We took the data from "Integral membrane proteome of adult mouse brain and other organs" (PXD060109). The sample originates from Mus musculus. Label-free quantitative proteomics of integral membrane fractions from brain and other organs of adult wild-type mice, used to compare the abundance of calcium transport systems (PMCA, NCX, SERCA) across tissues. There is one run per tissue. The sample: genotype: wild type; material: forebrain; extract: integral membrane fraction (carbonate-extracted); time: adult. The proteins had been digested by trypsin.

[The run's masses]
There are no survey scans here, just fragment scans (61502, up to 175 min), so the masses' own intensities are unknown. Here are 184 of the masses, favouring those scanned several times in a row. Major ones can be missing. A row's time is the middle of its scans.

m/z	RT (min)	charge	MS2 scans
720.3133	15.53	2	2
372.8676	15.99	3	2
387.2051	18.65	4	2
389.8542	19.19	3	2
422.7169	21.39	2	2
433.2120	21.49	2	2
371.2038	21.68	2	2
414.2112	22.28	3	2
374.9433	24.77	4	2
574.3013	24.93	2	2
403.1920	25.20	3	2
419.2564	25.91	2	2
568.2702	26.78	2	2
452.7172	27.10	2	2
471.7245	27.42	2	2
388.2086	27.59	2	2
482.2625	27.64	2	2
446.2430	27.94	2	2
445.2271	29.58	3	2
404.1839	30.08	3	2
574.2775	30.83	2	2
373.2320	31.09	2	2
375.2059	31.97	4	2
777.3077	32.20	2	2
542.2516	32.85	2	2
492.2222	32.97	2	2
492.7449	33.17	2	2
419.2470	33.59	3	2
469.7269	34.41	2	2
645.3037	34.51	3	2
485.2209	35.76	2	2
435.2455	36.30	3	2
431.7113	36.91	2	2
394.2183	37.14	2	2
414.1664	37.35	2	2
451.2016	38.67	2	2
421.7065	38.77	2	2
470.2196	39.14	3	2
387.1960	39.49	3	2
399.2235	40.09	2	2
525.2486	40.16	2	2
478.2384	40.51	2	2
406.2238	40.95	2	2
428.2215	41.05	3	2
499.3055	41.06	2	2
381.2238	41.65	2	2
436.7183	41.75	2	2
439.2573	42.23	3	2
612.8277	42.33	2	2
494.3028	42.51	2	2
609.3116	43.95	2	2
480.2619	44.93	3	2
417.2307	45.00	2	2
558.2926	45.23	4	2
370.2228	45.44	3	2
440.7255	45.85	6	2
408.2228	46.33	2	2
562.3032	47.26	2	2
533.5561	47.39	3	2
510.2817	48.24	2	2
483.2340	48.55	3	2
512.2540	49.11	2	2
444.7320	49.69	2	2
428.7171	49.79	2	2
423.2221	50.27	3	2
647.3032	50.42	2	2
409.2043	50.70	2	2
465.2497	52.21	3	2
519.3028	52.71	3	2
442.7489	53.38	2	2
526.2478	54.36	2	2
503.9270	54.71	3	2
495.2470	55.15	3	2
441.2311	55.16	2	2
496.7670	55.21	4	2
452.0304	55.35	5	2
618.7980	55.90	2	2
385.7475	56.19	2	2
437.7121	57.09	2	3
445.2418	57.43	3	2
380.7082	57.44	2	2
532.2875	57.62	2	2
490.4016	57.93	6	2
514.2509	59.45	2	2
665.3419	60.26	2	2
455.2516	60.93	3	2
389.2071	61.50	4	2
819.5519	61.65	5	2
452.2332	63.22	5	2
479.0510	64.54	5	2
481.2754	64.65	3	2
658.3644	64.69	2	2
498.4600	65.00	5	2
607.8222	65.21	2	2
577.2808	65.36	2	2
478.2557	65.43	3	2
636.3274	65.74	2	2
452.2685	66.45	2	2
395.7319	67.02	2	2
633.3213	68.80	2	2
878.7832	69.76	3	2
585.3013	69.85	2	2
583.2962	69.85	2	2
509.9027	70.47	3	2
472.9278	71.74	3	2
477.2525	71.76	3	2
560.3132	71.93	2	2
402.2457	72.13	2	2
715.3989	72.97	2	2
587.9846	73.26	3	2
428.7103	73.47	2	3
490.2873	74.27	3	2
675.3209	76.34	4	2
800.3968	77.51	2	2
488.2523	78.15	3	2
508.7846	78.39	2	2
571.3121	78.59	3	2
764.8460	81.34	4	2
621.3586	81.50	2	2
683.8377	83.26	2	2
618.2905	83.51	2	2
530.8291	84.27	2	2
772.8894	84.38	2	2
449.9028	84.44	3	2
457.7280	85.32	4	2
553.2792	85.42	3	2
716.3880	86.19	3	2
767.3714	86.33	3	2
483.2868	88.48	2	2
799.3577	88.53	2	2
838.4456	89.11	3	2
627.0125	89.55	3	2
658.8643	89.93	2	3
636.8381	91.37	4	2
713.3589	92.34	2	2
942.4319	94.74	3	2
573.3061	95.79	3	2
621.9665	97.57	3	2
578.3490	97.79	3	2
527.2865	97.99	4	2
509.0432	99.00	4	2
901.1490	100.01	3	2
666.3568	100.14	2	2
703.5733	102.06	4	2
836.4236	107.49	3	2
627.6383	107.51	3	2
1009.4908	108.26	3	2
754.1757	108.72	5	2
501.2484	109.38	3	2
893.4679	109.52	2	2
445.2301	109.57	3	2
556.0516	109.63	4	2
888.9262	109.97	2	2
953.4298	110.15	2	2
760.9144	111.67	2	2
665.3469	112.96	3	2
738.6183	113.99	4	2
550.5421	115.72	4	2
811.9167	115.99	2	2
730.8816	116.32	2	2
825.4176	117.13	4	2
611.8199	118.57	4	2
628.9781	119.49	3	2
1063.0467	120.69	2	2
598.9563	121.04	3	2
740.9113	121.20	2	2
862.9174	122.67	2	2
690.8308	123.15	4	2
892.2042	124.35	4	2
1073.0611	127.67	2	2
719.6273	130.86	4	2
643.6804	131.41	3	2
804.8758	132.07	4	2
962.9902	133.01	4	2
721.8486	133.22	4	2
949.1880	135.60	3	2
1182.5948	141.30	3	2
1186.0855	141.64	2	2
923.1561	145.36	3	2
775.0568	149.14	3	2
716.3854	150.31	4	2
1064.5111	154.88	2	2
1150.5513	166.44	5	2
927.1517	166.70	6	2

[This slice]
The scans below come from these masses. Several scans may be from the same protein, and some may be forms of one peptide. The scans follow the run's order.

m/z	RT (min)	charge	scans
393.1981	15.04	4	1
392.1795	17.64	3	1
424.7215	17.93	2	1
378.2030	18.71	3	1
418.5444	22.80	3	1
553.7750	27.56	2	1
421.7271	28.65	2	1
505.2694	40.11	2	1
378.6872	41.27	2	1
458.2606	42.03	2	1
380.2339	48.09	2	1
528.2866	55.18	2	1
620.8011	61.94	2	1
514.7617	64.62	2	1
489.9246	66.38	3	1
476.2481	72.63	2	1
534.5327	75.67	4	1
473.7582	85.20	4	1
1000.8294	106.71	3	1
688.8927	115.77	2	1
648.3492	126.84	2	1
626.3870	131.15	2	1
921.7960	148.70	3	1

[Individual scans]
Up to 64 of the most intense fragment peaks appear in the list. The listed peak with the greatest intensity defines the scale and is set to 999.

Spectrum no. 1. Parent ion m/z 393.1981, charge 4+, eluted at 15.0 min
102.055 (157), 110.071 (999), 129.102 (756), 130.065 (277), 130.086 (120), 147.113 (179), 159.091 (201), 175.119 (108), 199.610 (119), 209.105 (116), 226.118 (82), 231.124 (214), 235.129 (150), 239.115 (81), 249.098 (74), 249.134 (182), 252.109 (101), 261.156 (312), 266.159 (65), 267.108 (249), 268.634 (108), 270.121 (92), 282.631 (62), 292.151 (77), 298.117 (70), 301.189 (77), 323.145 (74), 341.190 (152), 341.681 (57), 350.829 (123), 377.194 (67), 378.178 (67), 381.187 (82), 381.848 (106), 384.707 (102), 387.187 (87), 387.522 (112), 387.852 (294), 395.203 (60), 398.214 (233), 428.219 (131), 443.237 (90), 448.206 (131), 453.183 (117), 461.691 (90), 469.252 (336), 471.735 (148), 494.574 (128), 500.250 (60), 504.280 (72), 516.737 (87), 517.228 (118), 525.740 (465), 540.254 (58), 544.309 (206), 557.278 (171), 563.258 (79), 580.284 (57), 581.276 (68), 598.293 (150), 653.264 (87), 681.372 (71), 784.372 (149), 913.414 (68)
Peptide: ASR[+14.0157]GGNASSSHGSVGPK [0.85]
Ions assigned: H immonium (110.07), y1-18 (129.10), y1-17 (130.09), y1 (147.11), y3 (301.19), y7^2 (341.19), int HGSV (381.19), y8^2 (384.71), y9^2 (428.22), b5 (443.24), y10^2 (471.74), y16^3 (500.25), b6-17 (540.25), y6 (544.31), b6 (557.28), y7 (681.37), b9-18 (784.37)

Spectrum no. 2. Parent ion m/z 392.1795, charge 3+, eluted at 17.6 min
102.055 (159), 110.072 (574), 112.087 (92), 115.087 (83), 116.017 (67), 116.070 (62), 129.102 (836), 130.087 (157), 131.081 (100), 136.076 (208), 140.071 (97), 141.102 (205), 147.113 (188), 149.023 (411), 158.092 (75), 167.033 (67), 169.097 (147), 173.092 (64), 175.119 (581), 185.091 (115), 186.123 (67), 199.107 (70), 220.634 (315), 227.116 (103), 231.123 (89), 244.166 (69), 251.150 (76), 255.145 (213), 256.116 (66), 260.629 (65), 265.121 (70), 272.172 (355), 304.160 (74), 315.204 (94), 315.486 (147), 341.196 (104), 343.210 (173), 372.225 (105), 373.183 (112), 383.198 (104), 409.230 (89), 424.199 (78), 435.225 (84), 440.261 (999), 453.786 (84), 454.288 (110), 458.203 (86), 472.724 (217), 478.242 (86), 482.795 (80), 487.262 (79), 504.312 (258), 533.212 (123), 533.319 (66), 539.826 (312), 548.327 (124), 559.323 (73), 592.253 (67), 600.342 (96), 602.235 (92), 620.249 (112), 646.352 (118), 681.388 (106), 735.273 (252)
Peptide: SREC[+57.0215]SDPAPR [0.99]
Ions assigned: E immonium (102.06), R-17 immonium (112.09), y1-17 (158.09), y1 (175.12), y4^2 (220.63), b2-17 (227.12), y2-17 (255.15), y2 (272.17), y3 (343.21), b3 (373.18), y4 (440.26), b4 (533.21), a5 (592.25), b5-18 (602.24), b5 (620.25), b6 (735.27)

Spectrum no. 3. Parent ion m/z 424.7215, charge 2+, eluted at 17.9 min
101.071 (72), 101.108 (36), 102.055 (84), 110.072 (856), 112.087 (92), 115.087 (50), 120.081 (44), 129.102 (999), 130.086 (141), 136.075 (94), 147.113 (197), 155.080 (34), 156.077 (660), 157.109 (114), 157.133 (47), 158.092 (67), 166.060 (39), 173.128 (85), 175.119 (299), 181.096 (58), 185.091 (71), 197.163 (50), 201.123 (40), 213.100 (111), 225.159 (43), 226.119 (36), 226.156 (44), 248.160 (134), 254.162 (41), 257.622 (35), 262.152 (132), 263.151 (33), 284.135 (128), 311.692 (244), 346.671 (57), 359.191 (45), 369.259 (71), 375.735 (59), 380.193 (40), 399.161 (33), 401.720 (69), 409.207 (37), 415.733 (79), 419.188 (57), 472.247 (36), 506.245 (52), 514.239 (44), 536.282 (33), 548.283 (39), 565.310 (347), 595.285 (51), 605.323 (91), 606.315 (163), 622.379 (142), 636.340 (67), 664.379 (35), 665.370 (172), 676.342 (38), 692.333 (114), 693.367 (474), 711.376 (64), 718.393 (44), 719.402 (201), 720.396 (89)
Peptide: RPPVDAGH [0.99]
Ions assigned: H immonium (110.07), R-17 immonium (112.09), y1 (156.08), y2 (213.10), b2 (254.16), y3 (284.14), y7^2 (346.67), y4 (399.16), int PPVD (409.21), b5-17 (548.28), b5 (565.31), y6 (595.29), b6 (636.34), a7 (665.37), b7-17 (676.34), y7 (692.33), b7 (693.37)

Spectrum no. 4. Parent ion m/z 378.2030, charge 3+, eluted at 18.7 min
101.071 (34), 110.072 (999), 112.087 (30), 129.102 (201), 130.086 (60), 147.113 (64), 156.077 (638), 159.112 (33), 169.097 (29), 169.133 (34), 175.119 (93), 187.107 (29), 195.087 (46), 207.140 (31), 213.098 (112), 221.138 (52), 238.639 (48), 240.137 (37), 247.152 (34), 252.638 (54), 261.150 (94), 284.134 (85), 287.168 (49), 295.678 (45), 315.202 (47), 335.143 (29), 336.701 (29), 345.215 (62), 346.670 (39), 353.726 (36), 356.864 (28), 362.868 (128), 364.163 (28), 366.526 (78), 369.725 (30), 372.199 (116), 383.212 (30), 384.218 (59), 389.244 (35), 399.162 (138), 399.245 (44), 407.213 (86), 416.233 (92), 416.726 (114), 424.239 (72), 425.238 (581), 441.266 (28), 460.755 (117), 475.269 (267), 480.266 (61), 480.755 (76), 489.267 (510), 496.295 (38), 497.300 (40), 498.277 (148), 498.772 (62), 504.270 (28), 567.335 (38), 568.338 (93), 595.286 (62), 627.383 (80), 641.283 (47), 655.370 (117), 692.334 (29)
Against scan 3, this peptide measures about 284.16 Da heavier. Recurring here: scan 3's y1, y2, y3, y4, y6, y7 and y7^2.
Peptide: QRRPPVDAGH [0.99]
Ions assigned: a1 (101.07), H immonium (110.07), R-17 immonium (112.09), y1 (156.08), y2-18 (195.09), y2 (213.10), b3^2 (221.14), b4-17^2 (261.15), y3 (284.13), y7^2 (346.67), precursor-18^3 (372.20), y4 (399.16), b7-18^2 (416.23), b7-17^2 (416.73), b3-17 (424.24), b7^2 (425.24), b3 (441.27), b8^2 (460.76), b9-18^2 (480.27), b9-17^2 (480.76), b9^2 (489.27), y6 (595.29), y7 (692.33)

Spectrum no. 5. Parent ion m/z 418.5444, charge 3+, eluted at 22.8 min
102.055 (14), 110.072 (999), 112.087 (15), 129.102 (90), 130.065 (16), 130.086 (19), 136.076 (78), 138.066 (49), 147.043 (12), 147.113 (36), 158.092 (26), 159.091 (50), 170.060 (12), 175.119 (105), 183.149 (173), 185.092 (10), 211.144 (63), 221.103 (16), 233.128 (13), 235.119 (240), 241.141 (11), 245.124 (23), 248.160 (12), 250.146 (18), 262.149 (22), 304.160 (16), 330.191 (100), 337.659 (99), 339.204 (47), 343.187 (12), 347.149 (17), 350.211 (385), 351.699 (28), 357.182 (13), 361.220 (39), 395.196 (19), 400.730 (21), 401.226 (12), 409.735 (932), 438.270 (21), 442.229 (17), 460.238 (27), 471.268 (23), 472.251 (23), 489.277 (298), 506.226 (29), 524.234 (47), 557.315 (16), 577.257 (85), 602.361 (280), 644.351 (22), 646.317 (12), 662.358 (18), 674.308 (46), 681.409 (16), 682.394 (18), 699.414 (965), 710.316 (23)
Peptide: KKESAWEM[+15.9949]TK [0.90]
Ions assigned: E immonium (102.06), b2^2 (129.10), y1-17 (130.09), y1 (147.11), W immonium (159.09), y2 (248.16), y5-17^2 (347.15), b6-17^2 (357.18), y3 (395.20), y4-64 (460.24), y4-18 (506.23), y4 (524.23), y5-64 (646.32), y5 (710.32)

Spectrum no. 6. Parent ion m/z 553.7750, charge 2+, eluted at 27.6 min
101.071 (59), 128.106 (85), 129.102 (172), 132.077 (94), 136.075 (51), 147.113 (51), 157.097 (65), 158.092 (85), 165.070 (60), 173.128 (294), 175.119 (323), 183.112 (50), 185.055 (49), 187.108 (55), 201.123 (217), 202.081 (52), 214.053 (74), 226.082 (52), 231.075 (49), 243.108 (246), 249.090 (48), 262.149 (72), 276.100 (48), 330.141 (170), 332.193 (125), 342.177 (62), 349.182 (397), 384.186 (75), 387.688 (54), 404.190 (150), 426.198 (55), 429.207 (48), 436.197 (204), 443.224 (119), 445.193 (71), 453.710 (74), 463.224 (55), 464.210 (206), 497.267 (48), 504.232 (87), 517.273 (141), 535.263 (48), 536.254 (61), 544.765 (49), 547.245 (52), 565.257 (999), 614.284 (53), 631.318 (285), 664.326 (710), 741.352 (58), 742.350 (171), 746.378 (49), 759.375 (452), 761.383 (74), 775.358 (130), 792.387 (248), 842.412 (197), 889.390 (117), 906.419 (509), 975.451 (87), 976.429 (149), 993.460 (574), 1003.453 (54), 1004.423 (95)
Peptide: ISNQVTDSSR [0.99]
Ions assigned: Q immonium (101.07), y1-17 (158.09), a2 (173.13), y1 (175.12), b2-18 (183.11), b2 (201.12), int SN (202.08), int NQ (243.11), y2 (262.15), int SNQ (330.14), int NQV (342.18), y3 (349.18), y7-18^2 (387.69), b4-17 (426.20), int SNQV (429.21), b4 (443.22), y4 (464.21), precursor-18^2 (544.77), y5-18 (547.25), y5 (565.26), y6 (664.33), y7-17 (775.36), y7 (792.39), y8 (906.42), y9-18 (975.45), y9-17 (976.43), y9 (993.46)

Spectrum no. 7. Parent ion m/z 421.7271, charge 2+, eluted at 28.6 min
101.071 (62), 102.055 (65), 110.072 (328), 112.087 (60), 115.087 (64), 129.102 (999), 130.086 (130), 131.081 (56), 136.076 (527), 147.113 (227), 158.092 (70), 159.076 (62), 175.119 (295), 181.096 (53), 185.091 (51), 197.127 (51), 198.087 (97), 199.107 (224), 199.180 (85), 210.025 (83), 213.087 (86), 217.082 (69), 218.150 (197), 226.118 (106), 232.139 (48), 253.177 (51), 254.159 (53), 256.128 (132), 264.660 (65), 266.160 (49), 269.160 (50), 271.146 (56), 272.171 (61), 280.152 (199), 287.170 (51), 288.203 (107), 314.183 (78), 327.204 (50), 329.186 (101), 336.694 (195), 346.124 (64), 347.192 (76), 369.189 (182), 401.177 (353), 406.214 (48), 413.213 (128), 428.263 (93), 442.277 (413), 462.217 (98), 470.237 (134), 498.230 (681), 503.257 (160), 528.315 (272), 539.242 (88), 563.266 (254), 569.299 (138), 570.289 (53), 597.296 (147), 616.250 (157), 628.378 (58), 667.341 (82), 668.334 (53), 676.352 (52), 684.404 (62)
Peptide: REDPLGR [0.95]
Ions assigned: E immonium (102.06), R-17 immonium (112.09), y1-17 (158.09), y1 (175.12), y2 (232.14), b3 (401.18), precursor-17^2 (413.21), y4 (442.28), a4 (470.24), b4 (498.23), b6 (668.33)

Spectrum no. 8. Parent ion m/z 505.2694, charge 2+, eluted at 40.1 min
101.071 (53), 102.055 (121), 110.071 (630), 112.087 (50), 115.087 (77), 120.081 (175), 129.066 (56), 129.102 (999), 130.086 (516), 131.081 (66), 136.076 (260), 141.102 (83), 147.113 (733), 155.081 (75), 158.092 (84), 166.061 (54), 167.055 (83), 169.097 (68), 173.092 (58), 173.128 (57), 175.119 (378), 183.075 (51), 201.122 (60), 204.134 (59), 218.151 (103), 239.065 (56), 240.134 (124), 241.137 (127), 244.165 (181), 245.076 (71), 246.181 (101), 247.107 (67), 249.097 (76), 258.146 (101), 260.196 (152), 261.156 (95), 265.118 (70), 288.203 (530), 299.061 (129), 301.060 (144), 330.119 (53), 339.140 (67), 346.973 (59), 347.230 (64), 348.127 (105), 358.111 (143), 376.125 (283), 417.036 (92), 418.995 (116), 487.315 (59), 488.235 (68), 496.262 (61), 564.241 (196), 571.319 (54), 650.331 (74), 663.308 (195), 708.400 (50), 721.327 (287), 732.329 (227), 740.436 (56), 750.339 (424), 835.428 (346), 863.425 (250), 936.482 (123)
Peptide: YRDEVSLK [0.95]
Ions assigned: E immonium (102.06), R-17 immonium (112.09), y1-18 (129.10), y1-17 (130.09), Y immonium (136.08), y1 (147.11), y2 (260.20), y3 (347.23), precursor-18^2 (496.26), b4 (564.24), b5 (663.31), b6-18 (732.33), b6 (750.34), a7 (835.43), b7 (863.43)

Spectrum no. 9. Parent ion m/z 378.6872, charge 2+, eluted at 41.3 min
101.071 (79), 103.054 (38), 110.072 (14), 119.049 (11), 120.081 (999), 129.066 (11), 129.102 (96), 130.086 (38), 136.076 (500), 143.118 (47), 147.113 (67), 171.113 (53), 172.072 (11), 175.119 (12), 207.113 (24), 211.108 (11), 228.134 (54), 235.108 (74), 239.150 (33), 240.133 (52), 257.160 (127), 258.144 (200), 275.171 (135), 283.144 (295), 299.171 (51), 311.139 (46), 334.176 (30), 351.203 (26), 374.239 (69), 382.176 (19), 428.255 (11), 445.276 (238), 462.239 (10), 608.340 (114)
Peptide: GNAYGFK [0.65]
Ions assigned: F immonium (120.08), y1-18 (129.10), y1-17 (130.09), Y immonium (136.08), y1 (147.11), b2 (172.07), int AY-28 (207.11), int AY (235.11), y3-17 (334.18), y3 (351.20)

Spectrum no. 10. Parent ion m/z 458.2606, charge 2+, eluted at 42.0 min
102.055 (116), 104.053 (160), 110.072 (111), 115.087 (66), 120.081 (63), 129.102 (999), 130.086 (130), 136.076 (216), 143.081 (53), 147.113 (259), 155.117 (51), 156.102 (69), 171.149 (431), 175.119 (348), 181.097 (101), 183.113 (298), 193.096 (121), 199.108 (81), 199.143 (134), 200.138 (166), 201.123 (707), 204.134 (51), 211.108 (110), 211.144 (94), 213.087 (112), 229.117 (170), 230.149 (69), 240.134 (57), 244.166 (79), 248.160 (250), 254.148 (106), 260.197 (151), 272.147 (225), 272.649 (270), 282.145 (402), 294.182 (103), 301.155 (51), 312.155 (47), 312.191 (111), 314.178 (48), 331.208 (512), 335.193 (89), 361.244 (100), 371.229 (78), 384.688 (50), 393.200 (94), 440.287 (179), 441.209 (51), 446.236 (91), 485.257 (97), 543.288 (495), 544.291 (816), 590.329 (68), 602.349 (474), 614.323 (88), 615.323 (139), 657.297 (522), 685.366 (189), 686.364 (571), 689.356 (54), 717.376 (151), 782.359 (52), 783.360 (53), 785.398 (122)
Peptide: VVDPGLTSK [0.85]
Ions assigned: y1-18 (129.10), y1-17 (130.09), y1 (147.11), a2 (171.15), b2 (199.14), y3 (335.19), y6 (602.35), y7 (717.38)

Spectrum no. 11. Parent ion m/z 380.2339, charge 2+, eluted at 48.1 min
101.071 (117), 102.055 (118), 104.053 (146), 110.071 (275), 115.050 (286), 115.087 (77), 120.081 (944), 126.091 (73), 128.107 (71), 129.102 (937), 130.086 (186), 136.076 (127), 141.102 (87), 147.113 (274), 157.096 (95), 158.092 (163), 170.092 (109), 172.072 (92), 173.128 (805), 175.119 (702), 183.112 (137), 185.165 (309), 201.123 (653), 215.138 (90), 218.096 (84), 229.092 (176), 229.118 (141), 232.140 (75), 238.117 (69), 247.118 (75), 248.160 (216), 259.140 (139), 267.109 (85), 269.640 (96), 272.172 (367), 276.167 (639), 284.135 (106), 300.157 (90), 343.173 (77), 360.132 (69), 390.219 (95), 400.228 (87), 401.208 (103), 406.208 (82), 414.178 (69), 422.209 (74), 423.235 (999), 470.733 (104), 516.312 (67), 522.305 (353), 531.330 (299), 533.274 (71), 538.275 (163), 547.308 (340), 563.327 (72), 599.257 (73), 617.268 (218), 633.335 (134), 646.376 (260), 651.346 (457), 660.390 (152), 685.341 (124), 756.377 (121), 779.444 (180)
Peptide: VLADITK [0.90]
Ions assigned: y1-18 (129.10), y1-17 (130.09), y1 (147.11), a2 (185.17), y2 (248.16), y5 (547.31), y6 (660.39)
Likely also present: GGNMKEVFTR [z=3] - b2 (115.05), y1 (175.12), b3 (229.09), y2 (276.17), b4 (360.13), y3 (423.24), y4 (522.31), b6 (617.27), y5 (651.35), y6 (779.44)

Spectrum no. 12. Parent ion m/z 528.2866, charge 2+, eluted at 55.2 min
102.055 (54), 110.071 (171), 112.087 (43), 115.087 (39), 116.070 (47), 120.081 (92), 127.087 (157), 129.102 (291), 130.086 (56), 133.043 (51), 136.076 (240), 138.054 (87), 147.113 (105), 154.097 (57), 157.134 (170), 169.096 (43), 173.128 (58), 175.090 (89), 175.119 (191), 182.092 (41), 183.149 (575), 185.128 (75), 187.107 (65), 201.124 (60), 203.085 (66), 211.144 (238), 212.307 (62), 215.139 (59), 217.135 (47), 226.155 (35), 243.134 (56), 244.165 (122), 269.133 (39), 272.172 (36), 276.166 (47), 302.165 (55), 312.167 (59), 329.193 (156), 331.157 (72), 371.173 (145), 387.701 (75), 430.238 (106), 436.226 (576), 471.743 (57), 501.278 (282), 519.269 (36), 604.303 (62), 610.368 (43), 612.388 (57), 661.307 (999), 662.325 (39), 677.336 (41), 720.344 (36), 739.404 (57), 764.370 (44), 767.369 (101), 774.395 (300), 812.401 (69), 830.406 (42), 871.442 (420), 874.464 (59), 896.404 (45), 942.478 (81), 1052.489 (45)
Peptide: IAPLC[+57.0215]ATPGR [0.99]
Ions assigned: R-17 immonium (112.09), C(cam) immonium (133.04), a2 (157.13), int AP (169.10), y1 (175.12), int PL-28 (183.15), b2 (185.13), int PL (211.14), y3-17 (312.17), y3 (329.19), y6^2 (331.16), int PLC[+57.0215] (371.17), y7^2 (387.70), y4 (430.24), y8^2 (436.23), y9^2 (471.74), y5 (501.28), y6 (661.31), y7 (774.40), y8 (871.44), y9 (942.48)

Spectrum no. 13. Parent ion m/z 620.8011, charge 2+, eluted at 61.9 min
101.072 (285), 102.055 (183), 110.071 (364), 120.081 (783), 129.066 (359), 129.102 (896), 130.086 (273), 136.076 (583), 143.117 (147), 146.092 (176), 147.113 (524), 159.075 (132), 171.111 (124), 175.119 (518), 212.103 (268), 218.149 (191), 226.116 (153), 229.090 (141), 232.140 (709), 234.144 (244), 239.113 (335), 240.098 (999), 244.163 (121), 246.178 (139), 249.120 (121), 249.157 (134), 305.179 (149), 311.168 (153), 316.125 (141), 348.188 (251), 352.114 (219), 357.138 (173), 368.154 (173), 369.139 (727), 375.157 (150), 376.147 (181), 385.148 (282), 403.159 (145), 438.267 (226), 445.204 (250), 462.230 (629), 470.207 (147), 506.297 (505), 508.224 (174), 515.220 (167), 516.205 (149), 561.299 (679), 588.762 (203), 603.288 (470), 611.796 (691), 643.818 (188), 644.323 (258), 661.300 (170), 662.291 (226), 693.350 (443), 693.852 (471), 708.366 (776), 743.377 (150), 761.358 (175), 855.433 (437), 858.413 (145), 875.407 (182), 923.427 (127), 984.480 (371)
Peptide: QQEFFVNNSK [0.99]
Ions assigned: a1 (101.07), E immonium (102.06), F immonium (120.08), y1-18 (129.10), y1-17 (130.09), y1 (147.11), y2 (234.14), b2-18 (239.11), b2-17 (240.10), int NNS (316.13), y3 (348.19), b3-18 (368.15), b3-17 (369.14), y4-17 (445.20), y4 (462.23), b4-18 (515.22), b4-17 (516.21), y5 (561.30), precursor-18^2 (611.80), b5-18 (662.29), y6 (708.37), b6-18 (761.36), y7 (855.43), b7-18 (875.41), y8 (984.48)

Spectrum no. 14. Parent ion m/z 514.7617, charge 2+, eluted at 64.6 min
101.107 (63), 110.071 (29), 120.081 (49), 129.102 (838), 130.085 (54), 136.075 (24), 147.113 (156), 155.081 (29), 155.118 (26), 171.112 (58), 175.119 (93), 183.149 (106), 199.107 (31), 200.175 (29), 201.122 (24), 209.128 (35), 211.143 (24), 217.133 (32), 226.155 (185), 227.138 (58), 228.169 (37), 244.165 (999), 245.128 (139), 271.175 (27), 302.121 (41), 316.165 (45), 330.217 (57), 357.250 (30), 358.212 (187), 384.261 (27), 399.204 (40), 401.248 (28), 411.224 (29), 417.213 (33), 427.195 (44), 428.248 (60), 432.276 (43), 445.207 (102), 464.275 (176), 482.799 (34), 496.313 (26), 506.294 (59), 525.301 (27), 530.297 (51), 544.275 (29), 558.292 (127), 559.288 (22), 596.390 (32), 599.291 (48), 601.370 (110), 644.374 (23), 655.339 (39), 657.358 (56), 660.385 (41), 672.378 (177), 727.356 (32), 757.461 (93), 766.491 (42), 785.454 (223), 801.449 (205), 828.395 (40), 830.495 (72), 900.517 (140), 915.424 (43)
Peptide: LSTQNYFR [0.90]
Ions assigned: F immonium (120.08), Y immonium (136.08), y1 (175.12), b2 (201.12), b5 (544.28), y4 (599.29), y5 (727.36), y6 (828.40), y7 (915.42)

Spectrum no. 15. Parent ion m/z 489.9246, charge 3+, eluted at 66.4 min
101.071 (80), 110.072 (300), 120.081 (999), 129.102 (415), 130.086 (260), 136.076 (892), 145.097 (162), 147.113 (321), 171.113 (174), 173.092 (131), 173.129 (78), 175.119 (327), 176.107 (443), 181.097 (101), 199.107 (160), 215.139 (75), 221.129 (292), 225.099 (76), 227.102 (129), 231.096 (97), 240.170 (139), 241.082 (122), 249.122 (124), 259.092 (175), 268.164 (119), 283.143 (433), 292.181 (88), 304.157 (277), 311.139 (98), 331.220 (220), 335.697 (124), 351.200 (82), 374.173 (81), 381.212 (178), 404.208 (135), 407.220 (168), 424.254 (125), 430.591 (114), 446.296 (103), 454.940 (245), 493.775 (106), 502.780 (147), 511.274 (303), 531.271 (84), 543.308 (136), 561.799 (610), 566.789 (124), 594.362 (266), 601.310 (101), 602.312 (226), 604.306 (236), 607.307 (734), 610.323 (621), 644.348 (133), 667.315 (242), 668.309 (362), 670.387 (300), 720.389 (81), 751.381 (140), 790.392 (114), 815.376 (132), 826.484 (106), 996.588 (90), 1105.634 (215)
Peptide: FTPTTIYPTDRR [0.99]
Ions assigned: F immonium (120.08), Y immonium (136.08), y1 (175.12), a2 (221.13), b2 (249.12), y2 (331.22), y6^2 (404.21), y10^3 (407.22), y8^2 (511.27), y9^2 (561.80), y10^2 (610.32), y5 (644.35)

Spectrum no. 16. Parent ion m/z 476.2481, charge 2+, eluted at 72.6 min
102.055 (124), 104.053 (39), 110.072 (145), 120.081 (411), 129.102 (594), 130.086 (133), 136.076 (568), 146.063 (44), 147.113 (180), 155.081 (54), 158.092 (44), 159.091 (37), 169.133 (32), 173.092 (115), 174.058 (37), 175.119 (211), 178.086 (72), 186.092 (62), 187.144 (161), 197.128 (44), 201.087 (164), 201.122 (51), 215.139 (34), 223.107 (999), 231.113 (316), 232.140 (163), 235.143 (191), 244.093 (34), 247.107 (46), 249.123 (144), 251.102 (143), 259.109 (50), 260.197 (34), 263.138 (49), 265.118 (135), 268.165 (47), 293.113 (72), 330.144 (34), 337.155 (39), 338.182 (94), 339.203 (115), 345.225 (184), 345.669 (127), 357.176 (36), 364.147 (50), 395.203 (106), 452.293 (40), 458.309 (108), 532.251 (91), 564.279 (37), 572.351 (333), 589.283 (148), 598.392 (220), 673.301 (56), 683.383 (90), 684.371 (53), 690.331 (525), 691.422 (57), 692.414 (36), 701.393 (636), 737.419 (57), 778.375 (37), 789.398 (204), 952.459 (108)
Peptide: SYENLLGR [0.99]
Ions assigned: E immonium (102.06), Y immonium (136.08), y1-17 (158.09), y1 (175.12), a2 (223.11), y2 (232.14), b2 (251.10), y3 (345.23), int ENL (357.18), y4 (458.31), y5 (572.35), y6-18 (683.38), y6-17 (684.37), y6 (701.39)
Likely also present: EFAEYVTNHYR [z=3] - y2 (338.18), y4 (589.28), y5 (690.33), y6 (789.40), y7 (952.46)

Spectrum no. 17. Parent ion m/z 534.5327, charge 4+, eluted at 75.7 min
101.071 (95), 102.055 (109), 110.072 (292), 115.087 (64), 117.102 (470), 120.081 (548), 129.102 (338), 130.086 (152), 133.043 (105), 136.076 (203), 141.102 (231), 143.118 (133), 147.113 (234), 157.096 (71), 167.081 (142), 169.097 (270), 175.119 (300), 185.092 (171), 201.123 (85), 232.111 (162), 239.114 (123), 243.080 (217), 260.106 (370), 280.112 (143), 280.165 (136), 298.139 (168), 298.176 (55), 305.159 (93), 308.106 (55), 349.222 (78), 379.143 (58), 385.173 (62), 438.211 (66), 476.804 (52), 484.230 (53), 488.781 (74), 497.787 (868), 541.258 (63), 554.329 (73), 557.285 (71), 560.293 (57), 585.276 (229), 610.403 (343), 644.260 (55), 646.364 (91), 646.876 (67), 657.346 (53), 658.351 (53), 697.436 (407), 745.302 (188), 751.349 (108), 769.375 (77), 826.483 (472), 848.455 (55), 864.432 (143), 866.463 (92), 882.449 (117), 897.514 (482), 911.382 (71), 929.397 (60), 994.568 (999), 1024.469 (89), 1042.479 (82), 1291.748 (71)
Peptide: VC[+57.0215]FAQHTPSLPAESPRPLK [0.99]
Ions assigned: Q immonium (101.07), E immonium (102.06), H immonium (110.07), F immonium (120.08), y1-18 (129.10), y1-17 (130.09), C(cam) immonium (133.04), int PA-28 (141.10), y1 (147.11), int PS-28 (157.10), int PS-18 (167.08), int PA (169.10), int PS (185.09), int SL (201.12), a2 (232.11), int HT (239.11), b2 (260.11), int C[+57.0215]F-28 (280.11), int PSL-18 (280.17), int PAE (298.14), int PSL (298.18), int C[+57.0215]F (308.11), y6^2 (349.22), int C[+57.0215]FA (379.14), int PAES (385.17), int AQHT (438.21), int FAQH (484.23), y9-18^2 (488.78), y9^2 (497.79), y10^2 (554.33), y5 (610.40), y6 (697.44), y7 (826.48), y8 (897.51), y9 (994.57), y12 (1291.75)

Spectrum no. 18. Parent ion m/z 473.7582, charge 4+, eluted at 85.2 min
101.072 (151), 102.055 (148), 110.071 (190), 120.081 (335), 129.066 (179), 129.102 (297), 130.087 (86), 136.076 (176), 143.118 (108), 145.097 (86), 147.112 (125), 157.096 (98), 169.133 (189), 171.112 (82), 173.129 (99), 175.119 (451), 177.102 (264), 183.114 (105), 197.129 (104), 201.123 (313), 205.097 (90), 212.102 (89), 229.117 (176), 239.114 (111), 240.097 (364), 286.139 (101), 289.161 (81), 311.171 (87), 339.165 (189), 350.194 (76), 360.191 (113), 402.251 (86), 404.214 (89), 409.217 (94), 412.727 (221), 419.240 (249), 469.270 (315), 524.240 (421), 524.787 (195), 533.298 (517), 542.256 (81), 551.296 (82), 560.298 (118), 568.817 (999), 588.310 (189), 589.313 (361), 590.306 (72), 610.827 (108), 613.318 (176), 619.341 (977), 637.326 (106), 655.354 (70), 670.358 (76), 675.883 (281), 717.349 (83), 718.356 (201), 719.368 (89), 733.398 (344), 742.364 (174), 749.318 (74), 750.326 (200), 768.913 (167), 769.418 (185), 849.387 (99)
Peptide: QQVADLTAQLHELNRR [0.99]
Ions assigned: a1 (101.07), E immonium (102.06), H immonium (110.07), int VA-28 (143.12), int VA (171.11), y1 (175.12), int DL-28 (201.12), int DL (229.12), b2-18 (239.11), b2-17 (240.10), int VAD (286.14), b3-17 (339.17), y6-17^2 (404.21), b4-18 (409.22), y6^2 (412.73), y7^2 (469.27), b5-18 (524.24), y8-17^2 (524.79), y8^2 (533.30), b5 (542.26), y9-17^2 (560.30), y9^2 (568.82), y10-17^2 (610.83), y10^2 (619.34), b6-18 (637.33), y5-17 (670.36), y11^2 (675.88), y12^2 (733.40), y13^2 (768.91), y13^2+i (769.42)

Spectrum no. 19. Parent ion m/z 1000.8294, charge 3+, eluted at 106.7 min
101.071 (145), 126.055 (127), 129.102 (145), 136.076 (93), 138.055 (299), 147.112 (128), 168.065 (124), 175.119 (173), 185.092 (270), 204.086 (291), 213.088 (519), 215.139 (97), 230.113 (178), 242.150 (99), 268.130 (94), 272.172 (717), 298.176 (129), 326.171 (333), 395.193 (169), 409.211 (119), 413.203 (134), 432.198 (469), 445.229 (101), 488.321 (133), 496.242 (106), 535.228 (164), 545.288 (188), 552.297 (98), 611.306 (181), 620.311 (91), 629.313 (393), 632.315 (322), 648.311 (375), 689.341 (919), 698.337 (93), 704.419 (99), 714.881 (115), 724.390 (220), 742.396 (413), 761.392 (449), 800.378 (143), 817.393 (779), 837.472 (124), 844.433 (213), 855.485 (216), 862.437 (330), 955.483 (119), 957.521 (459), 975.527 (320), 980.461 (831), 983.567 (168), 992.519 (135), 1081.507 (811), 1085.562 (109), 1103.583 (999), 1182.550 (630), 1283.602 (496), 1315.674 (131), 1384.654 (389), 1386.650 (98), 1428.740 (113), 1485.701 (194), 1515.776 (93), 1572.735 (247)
Peptide: ADNPHLLTIQPDLSTTTTTYQGSLC[+57.0215]PR [0.99]
Ions assigned: Q immonium (101.07), Y immonium (136.08), y1 (175.12), int PD-28 (185.09), int PD (213.09), int LT (215.14), int IQ (242.15), y2 (272.17), int PDL (326.17), int PDLS (413.20), y3 (432.20), b5 (535.23), y4 (545.29), b10^2 (552.30), a6 (620.31), y5 (632.32), b6 (648.31), y6 (689.34), b13^2 (714.88), b7 (761.39), y7-17 (800.38), y7 (817.39), b8-18 (844.43), b8 (862.44), b9-18 (957.52), b9 (975.53), y8 (980.46), y9 (1081.51), b10-18 (1085.56), b10 (1103.58), y10 (1182.55), y11 (1283.60), b12 (1315.67), y12 (1384.65), b13 (1428.74), y13 (1485.70), b14 (1515.78), y14 (1572.74)

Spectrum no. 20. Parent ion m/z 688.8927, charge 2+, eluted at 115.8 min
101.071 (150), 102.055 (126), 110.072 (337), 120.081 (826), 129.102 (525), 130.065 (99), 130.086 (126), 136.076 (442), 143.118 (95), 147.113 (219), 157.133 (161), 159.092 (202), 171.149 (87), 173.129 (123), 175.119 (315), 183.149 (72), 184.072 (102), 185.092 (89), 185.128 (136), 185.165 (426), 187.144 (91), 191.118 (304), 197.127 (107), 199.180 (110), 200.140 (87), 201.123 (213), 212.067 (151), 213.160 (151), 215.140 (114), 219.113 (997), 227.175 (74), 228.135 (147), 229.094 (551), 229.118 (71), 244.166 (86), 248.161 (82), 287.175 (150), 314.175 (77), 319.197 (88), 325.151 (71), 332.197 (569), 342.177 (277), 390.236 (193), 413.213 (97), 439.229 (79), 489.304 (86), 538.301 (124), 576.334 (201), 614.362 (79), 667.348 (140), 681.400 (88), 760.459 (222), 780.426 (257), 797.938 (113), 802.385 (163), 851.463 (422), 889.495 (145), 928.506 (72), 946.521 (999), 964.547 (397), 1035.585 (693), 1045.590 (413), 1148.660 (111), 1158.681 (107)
Peptide: FALVGEALSVAATK [0.99]
Ions assigned: E immonium (102.06), F immonium (120.08), y1-18 (129.10), y1-17 (130.09), y1 (147.11), a2 (191.12), b2 (219.11), y2 (248.16), y3 (319.20), b3 (332.20), y4 (390.24), y5 (489.30), y6 (576.33), y8 (760.46), y9 (889.50), y10-18 (928.51), y10 (946.52), y11 (1045.59), y12 (1158.68)

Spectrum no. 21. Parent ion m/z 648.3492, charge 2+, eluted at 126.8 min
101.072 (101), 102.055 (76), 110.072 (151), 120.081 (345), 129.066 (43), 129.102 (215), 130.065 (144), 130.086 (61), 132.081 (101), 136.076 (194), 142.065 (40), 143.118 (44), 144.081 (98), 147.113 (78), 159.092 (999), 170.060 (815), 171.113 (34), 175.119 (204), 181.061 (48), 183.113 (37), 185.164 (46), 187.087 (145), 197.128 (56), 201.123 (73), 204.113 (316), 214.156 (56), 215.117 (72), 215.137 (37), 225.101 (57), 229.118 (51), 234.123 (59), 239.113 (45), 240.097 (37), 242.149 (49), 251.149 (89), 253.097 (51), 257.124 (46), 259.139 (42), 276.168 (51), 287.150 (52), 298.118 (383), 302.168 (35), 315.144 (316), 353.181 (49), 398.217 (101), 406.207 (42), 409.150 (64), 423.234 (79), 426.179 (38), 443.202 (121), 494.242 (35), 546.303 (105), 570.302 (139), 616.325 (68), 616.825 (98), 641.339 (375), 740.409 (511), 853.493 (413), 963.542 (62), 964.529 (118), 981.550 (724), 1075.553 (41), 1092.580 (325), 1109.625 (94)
Peptide: WQQIVAFFTR [0.99]
Ions assigned: Q immonium (101.07), F immonium (120.08), int VA-28 (143.12), W immonium (159.09), int VA (171.11), y1 (175.12), int QI-28 (214.16), int QI (242.15), int QQ (257.12), y2-17 (259.14), y2 (276.17), a2 (287.15), b2-17 (298.12), b2 (315.14), y3-17 (406.21), y3 (423.23), b3-17 (426.18), b3 (443.20), y9-18^2 (546.30), y4 (570.30), y5 (641.34), y6 (740.41), y7 (853.49), y8-18 (963.54), y8-17 (964.53), y8 (981.55), y9-17 (1092.58)

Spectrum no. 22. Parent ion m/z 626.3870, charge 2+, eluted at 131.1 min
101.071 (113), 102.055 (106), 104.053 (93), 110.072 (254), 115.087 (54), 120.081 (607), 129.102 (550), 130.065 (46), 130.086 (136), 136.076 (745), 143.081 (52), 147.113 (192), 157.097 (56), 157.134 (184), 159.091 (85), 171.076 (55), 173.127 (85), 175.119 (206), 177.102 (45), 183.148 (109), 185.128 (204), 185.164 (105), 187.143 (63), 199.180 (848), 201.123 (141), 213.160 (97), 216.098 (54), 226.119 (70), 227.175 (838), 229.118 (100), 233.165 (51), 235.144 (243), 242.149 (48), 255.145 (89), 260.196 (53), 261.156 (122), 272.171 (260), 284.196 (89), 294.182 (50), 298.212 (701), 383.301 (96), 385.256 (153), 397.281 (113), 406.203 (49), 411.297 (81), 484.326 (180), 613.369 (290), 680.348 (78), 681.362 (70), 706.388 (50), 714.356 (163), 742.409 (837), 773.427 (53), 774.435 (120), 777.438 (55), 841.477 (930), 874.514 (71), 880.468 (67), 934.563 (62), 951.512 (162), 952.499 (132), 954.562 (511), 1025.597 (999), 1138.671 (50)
Peptide: LLALVEEVLPR [0.99]
Ions assigned: E immonium (102.06), int LA-28 (157.13), y1 (175.12), int LA (185.13), int LV-28 (185.16), a2 (199.18), int VE-28 (201.12), int LV (213.16), b2 (227.18), int VE (229.12), y2-17 (255.15), y2 (272.17), int ALV (284.20), b3 (298.21), a4 (383.30), y3 (385.26), int LALV (397.28), b4 (411.30), y4 (484.33), y5 (613.37), y6 (742.41), y7 (841.48), y8 (954.56), y9 (1025.60)

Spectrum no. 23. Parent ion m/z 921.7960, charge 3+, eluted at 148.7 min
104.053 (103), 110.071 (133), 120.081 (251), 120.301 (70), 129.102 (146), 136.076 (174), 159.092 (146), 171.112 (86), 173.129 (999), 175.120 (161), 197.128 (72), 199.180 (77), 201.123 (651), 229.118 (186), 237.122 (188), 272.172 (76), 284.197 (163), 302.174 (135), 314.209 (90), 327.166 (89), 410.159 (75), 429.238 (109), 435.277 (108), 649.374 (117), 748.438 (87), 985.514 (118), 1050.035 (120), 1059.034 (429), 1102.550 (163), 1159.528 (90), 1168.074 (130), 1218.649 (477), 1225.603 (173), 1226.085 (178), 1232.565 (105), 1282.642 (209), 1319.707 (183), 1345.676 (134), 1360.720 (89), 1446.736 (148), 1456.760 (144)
Peptide: SILDMSPFTVTDHTPMEIVVDIFR [0.99]
Ions assigned: M immonium (104.05), H immonium (110.07), F immonium (120.08), a2 (173.13), y1 (175.12), b2 (201.12), int LD (229.12), int TVT (302.17), b3 (314.21), b4 (429.24), y3 (435.28), y5 (649.37), y6 (748.44), y18-18^2 (1050.04), y18^2 (1059.03), y19^2 (1102.55), y20^2 (1168.07), y10 (1218.65), y21^2 (1225.60), y11 (1319.71), y12 (1456.76)

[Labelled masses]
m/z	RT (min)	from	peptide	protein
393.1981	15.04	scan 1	ASR[+14.0157]GGNASSSHGSVGPK	Dlg1
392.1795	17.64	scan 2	SREC[+57.0215]SDPAPR	Unc5a
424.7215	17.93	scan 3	RPPVDAGH	Smim13
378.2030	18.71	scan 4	QRRPPVDAGH	Smim13
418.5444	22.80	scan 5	KKESAWEM[+15.9949]TK	Clcn3
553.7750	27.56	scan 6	ISNQVTDSSR	Daam1
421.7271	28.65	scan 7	REDPLGR	Ajm1
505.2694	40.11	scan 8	YRDEVSLK	Daam1
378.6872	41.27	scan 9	GNAYGFK (uncertain)	Daam1, if the peptide is right
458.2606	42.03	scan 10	VVDPGLTSK	Ajm1
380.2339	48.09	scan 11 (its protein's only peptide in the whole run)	VLADITK	Rasal2 (rests on one peptide)
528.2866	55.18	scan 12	IAPLC[+57.0215]ATPGR	Ajm1
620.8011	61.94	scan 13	QQEFFVNNSK	Daam1
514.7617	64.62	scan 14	LSTQNYFR	Unc5a
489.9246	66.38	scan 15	FTPTTIYPTDRR	Ajm1
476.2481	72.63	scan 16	SYENLLGR	Ajm1
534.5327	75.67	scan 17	VC[+57.0215]FAQHTPSLPAESPRPLK	Clcn3
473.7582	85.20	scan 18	QQVADLTAQLHELNRR	Daam1
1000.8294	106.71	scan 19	ADNPHLLTIQPDLSTTTTTYQGSLC[+57.0215]PR	Unc5a
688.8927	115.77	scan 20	FALVGEALSVAATK	Unc5a
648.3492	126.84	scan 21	WQQIVAFFTR	Dlg1
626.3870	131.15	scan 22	LLALVEEVLPR	Podxl2
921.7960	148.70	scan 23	SILDMSPFTVTDHTPMEIVVDIFR	Clcn3

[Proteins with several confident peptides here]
- Scans 1 and 21: 2 peptides of Discs large MAGUK scaffold protein 1 (Dlg1, D3Z3B8). These scans cover residues 15-31 and 53-62 of its 834 residues.
- Scans 2, 14, 19 and 20: 4 peptides of Netrin receptor UNC5A (Unc5a, Q8K1S4). These scans cover residues 319-328, 414-440, 482-489 and 634-647 of its 898 residues.
- Scans 3 and 4: 2 peptides of Small integral membrane protein 13 (Smim13, E9Q942). These scans cover residues 79-88 of its 88 residues.
- Scans 5, 17 and 23: 3 peptides of H(+)/Cl(-) exchange transporter 3 (Clcn3, P51791). These scans cover residues 111-120, 732-750 and 753-776 of its 818 residues.
- Scans 6, 8, 13 and 18: 4 peptides of Disheveled-associated activator of morphogenesis 1 (Daam1, Q8BPM0). These scans cover residues 271-278, 506-521, 655-664 and 1059-1068 of its 1077 residues. Scan 9 may belong here too.
- Scans 7, 10, 12, 15 and 16: 5 peptides of Apical junction component 1 homolog (Ajm1, A2AJA9). These scans cover residues 20-28, 161-170, 459-465, 468-475 and 932-943 of its 974 residues.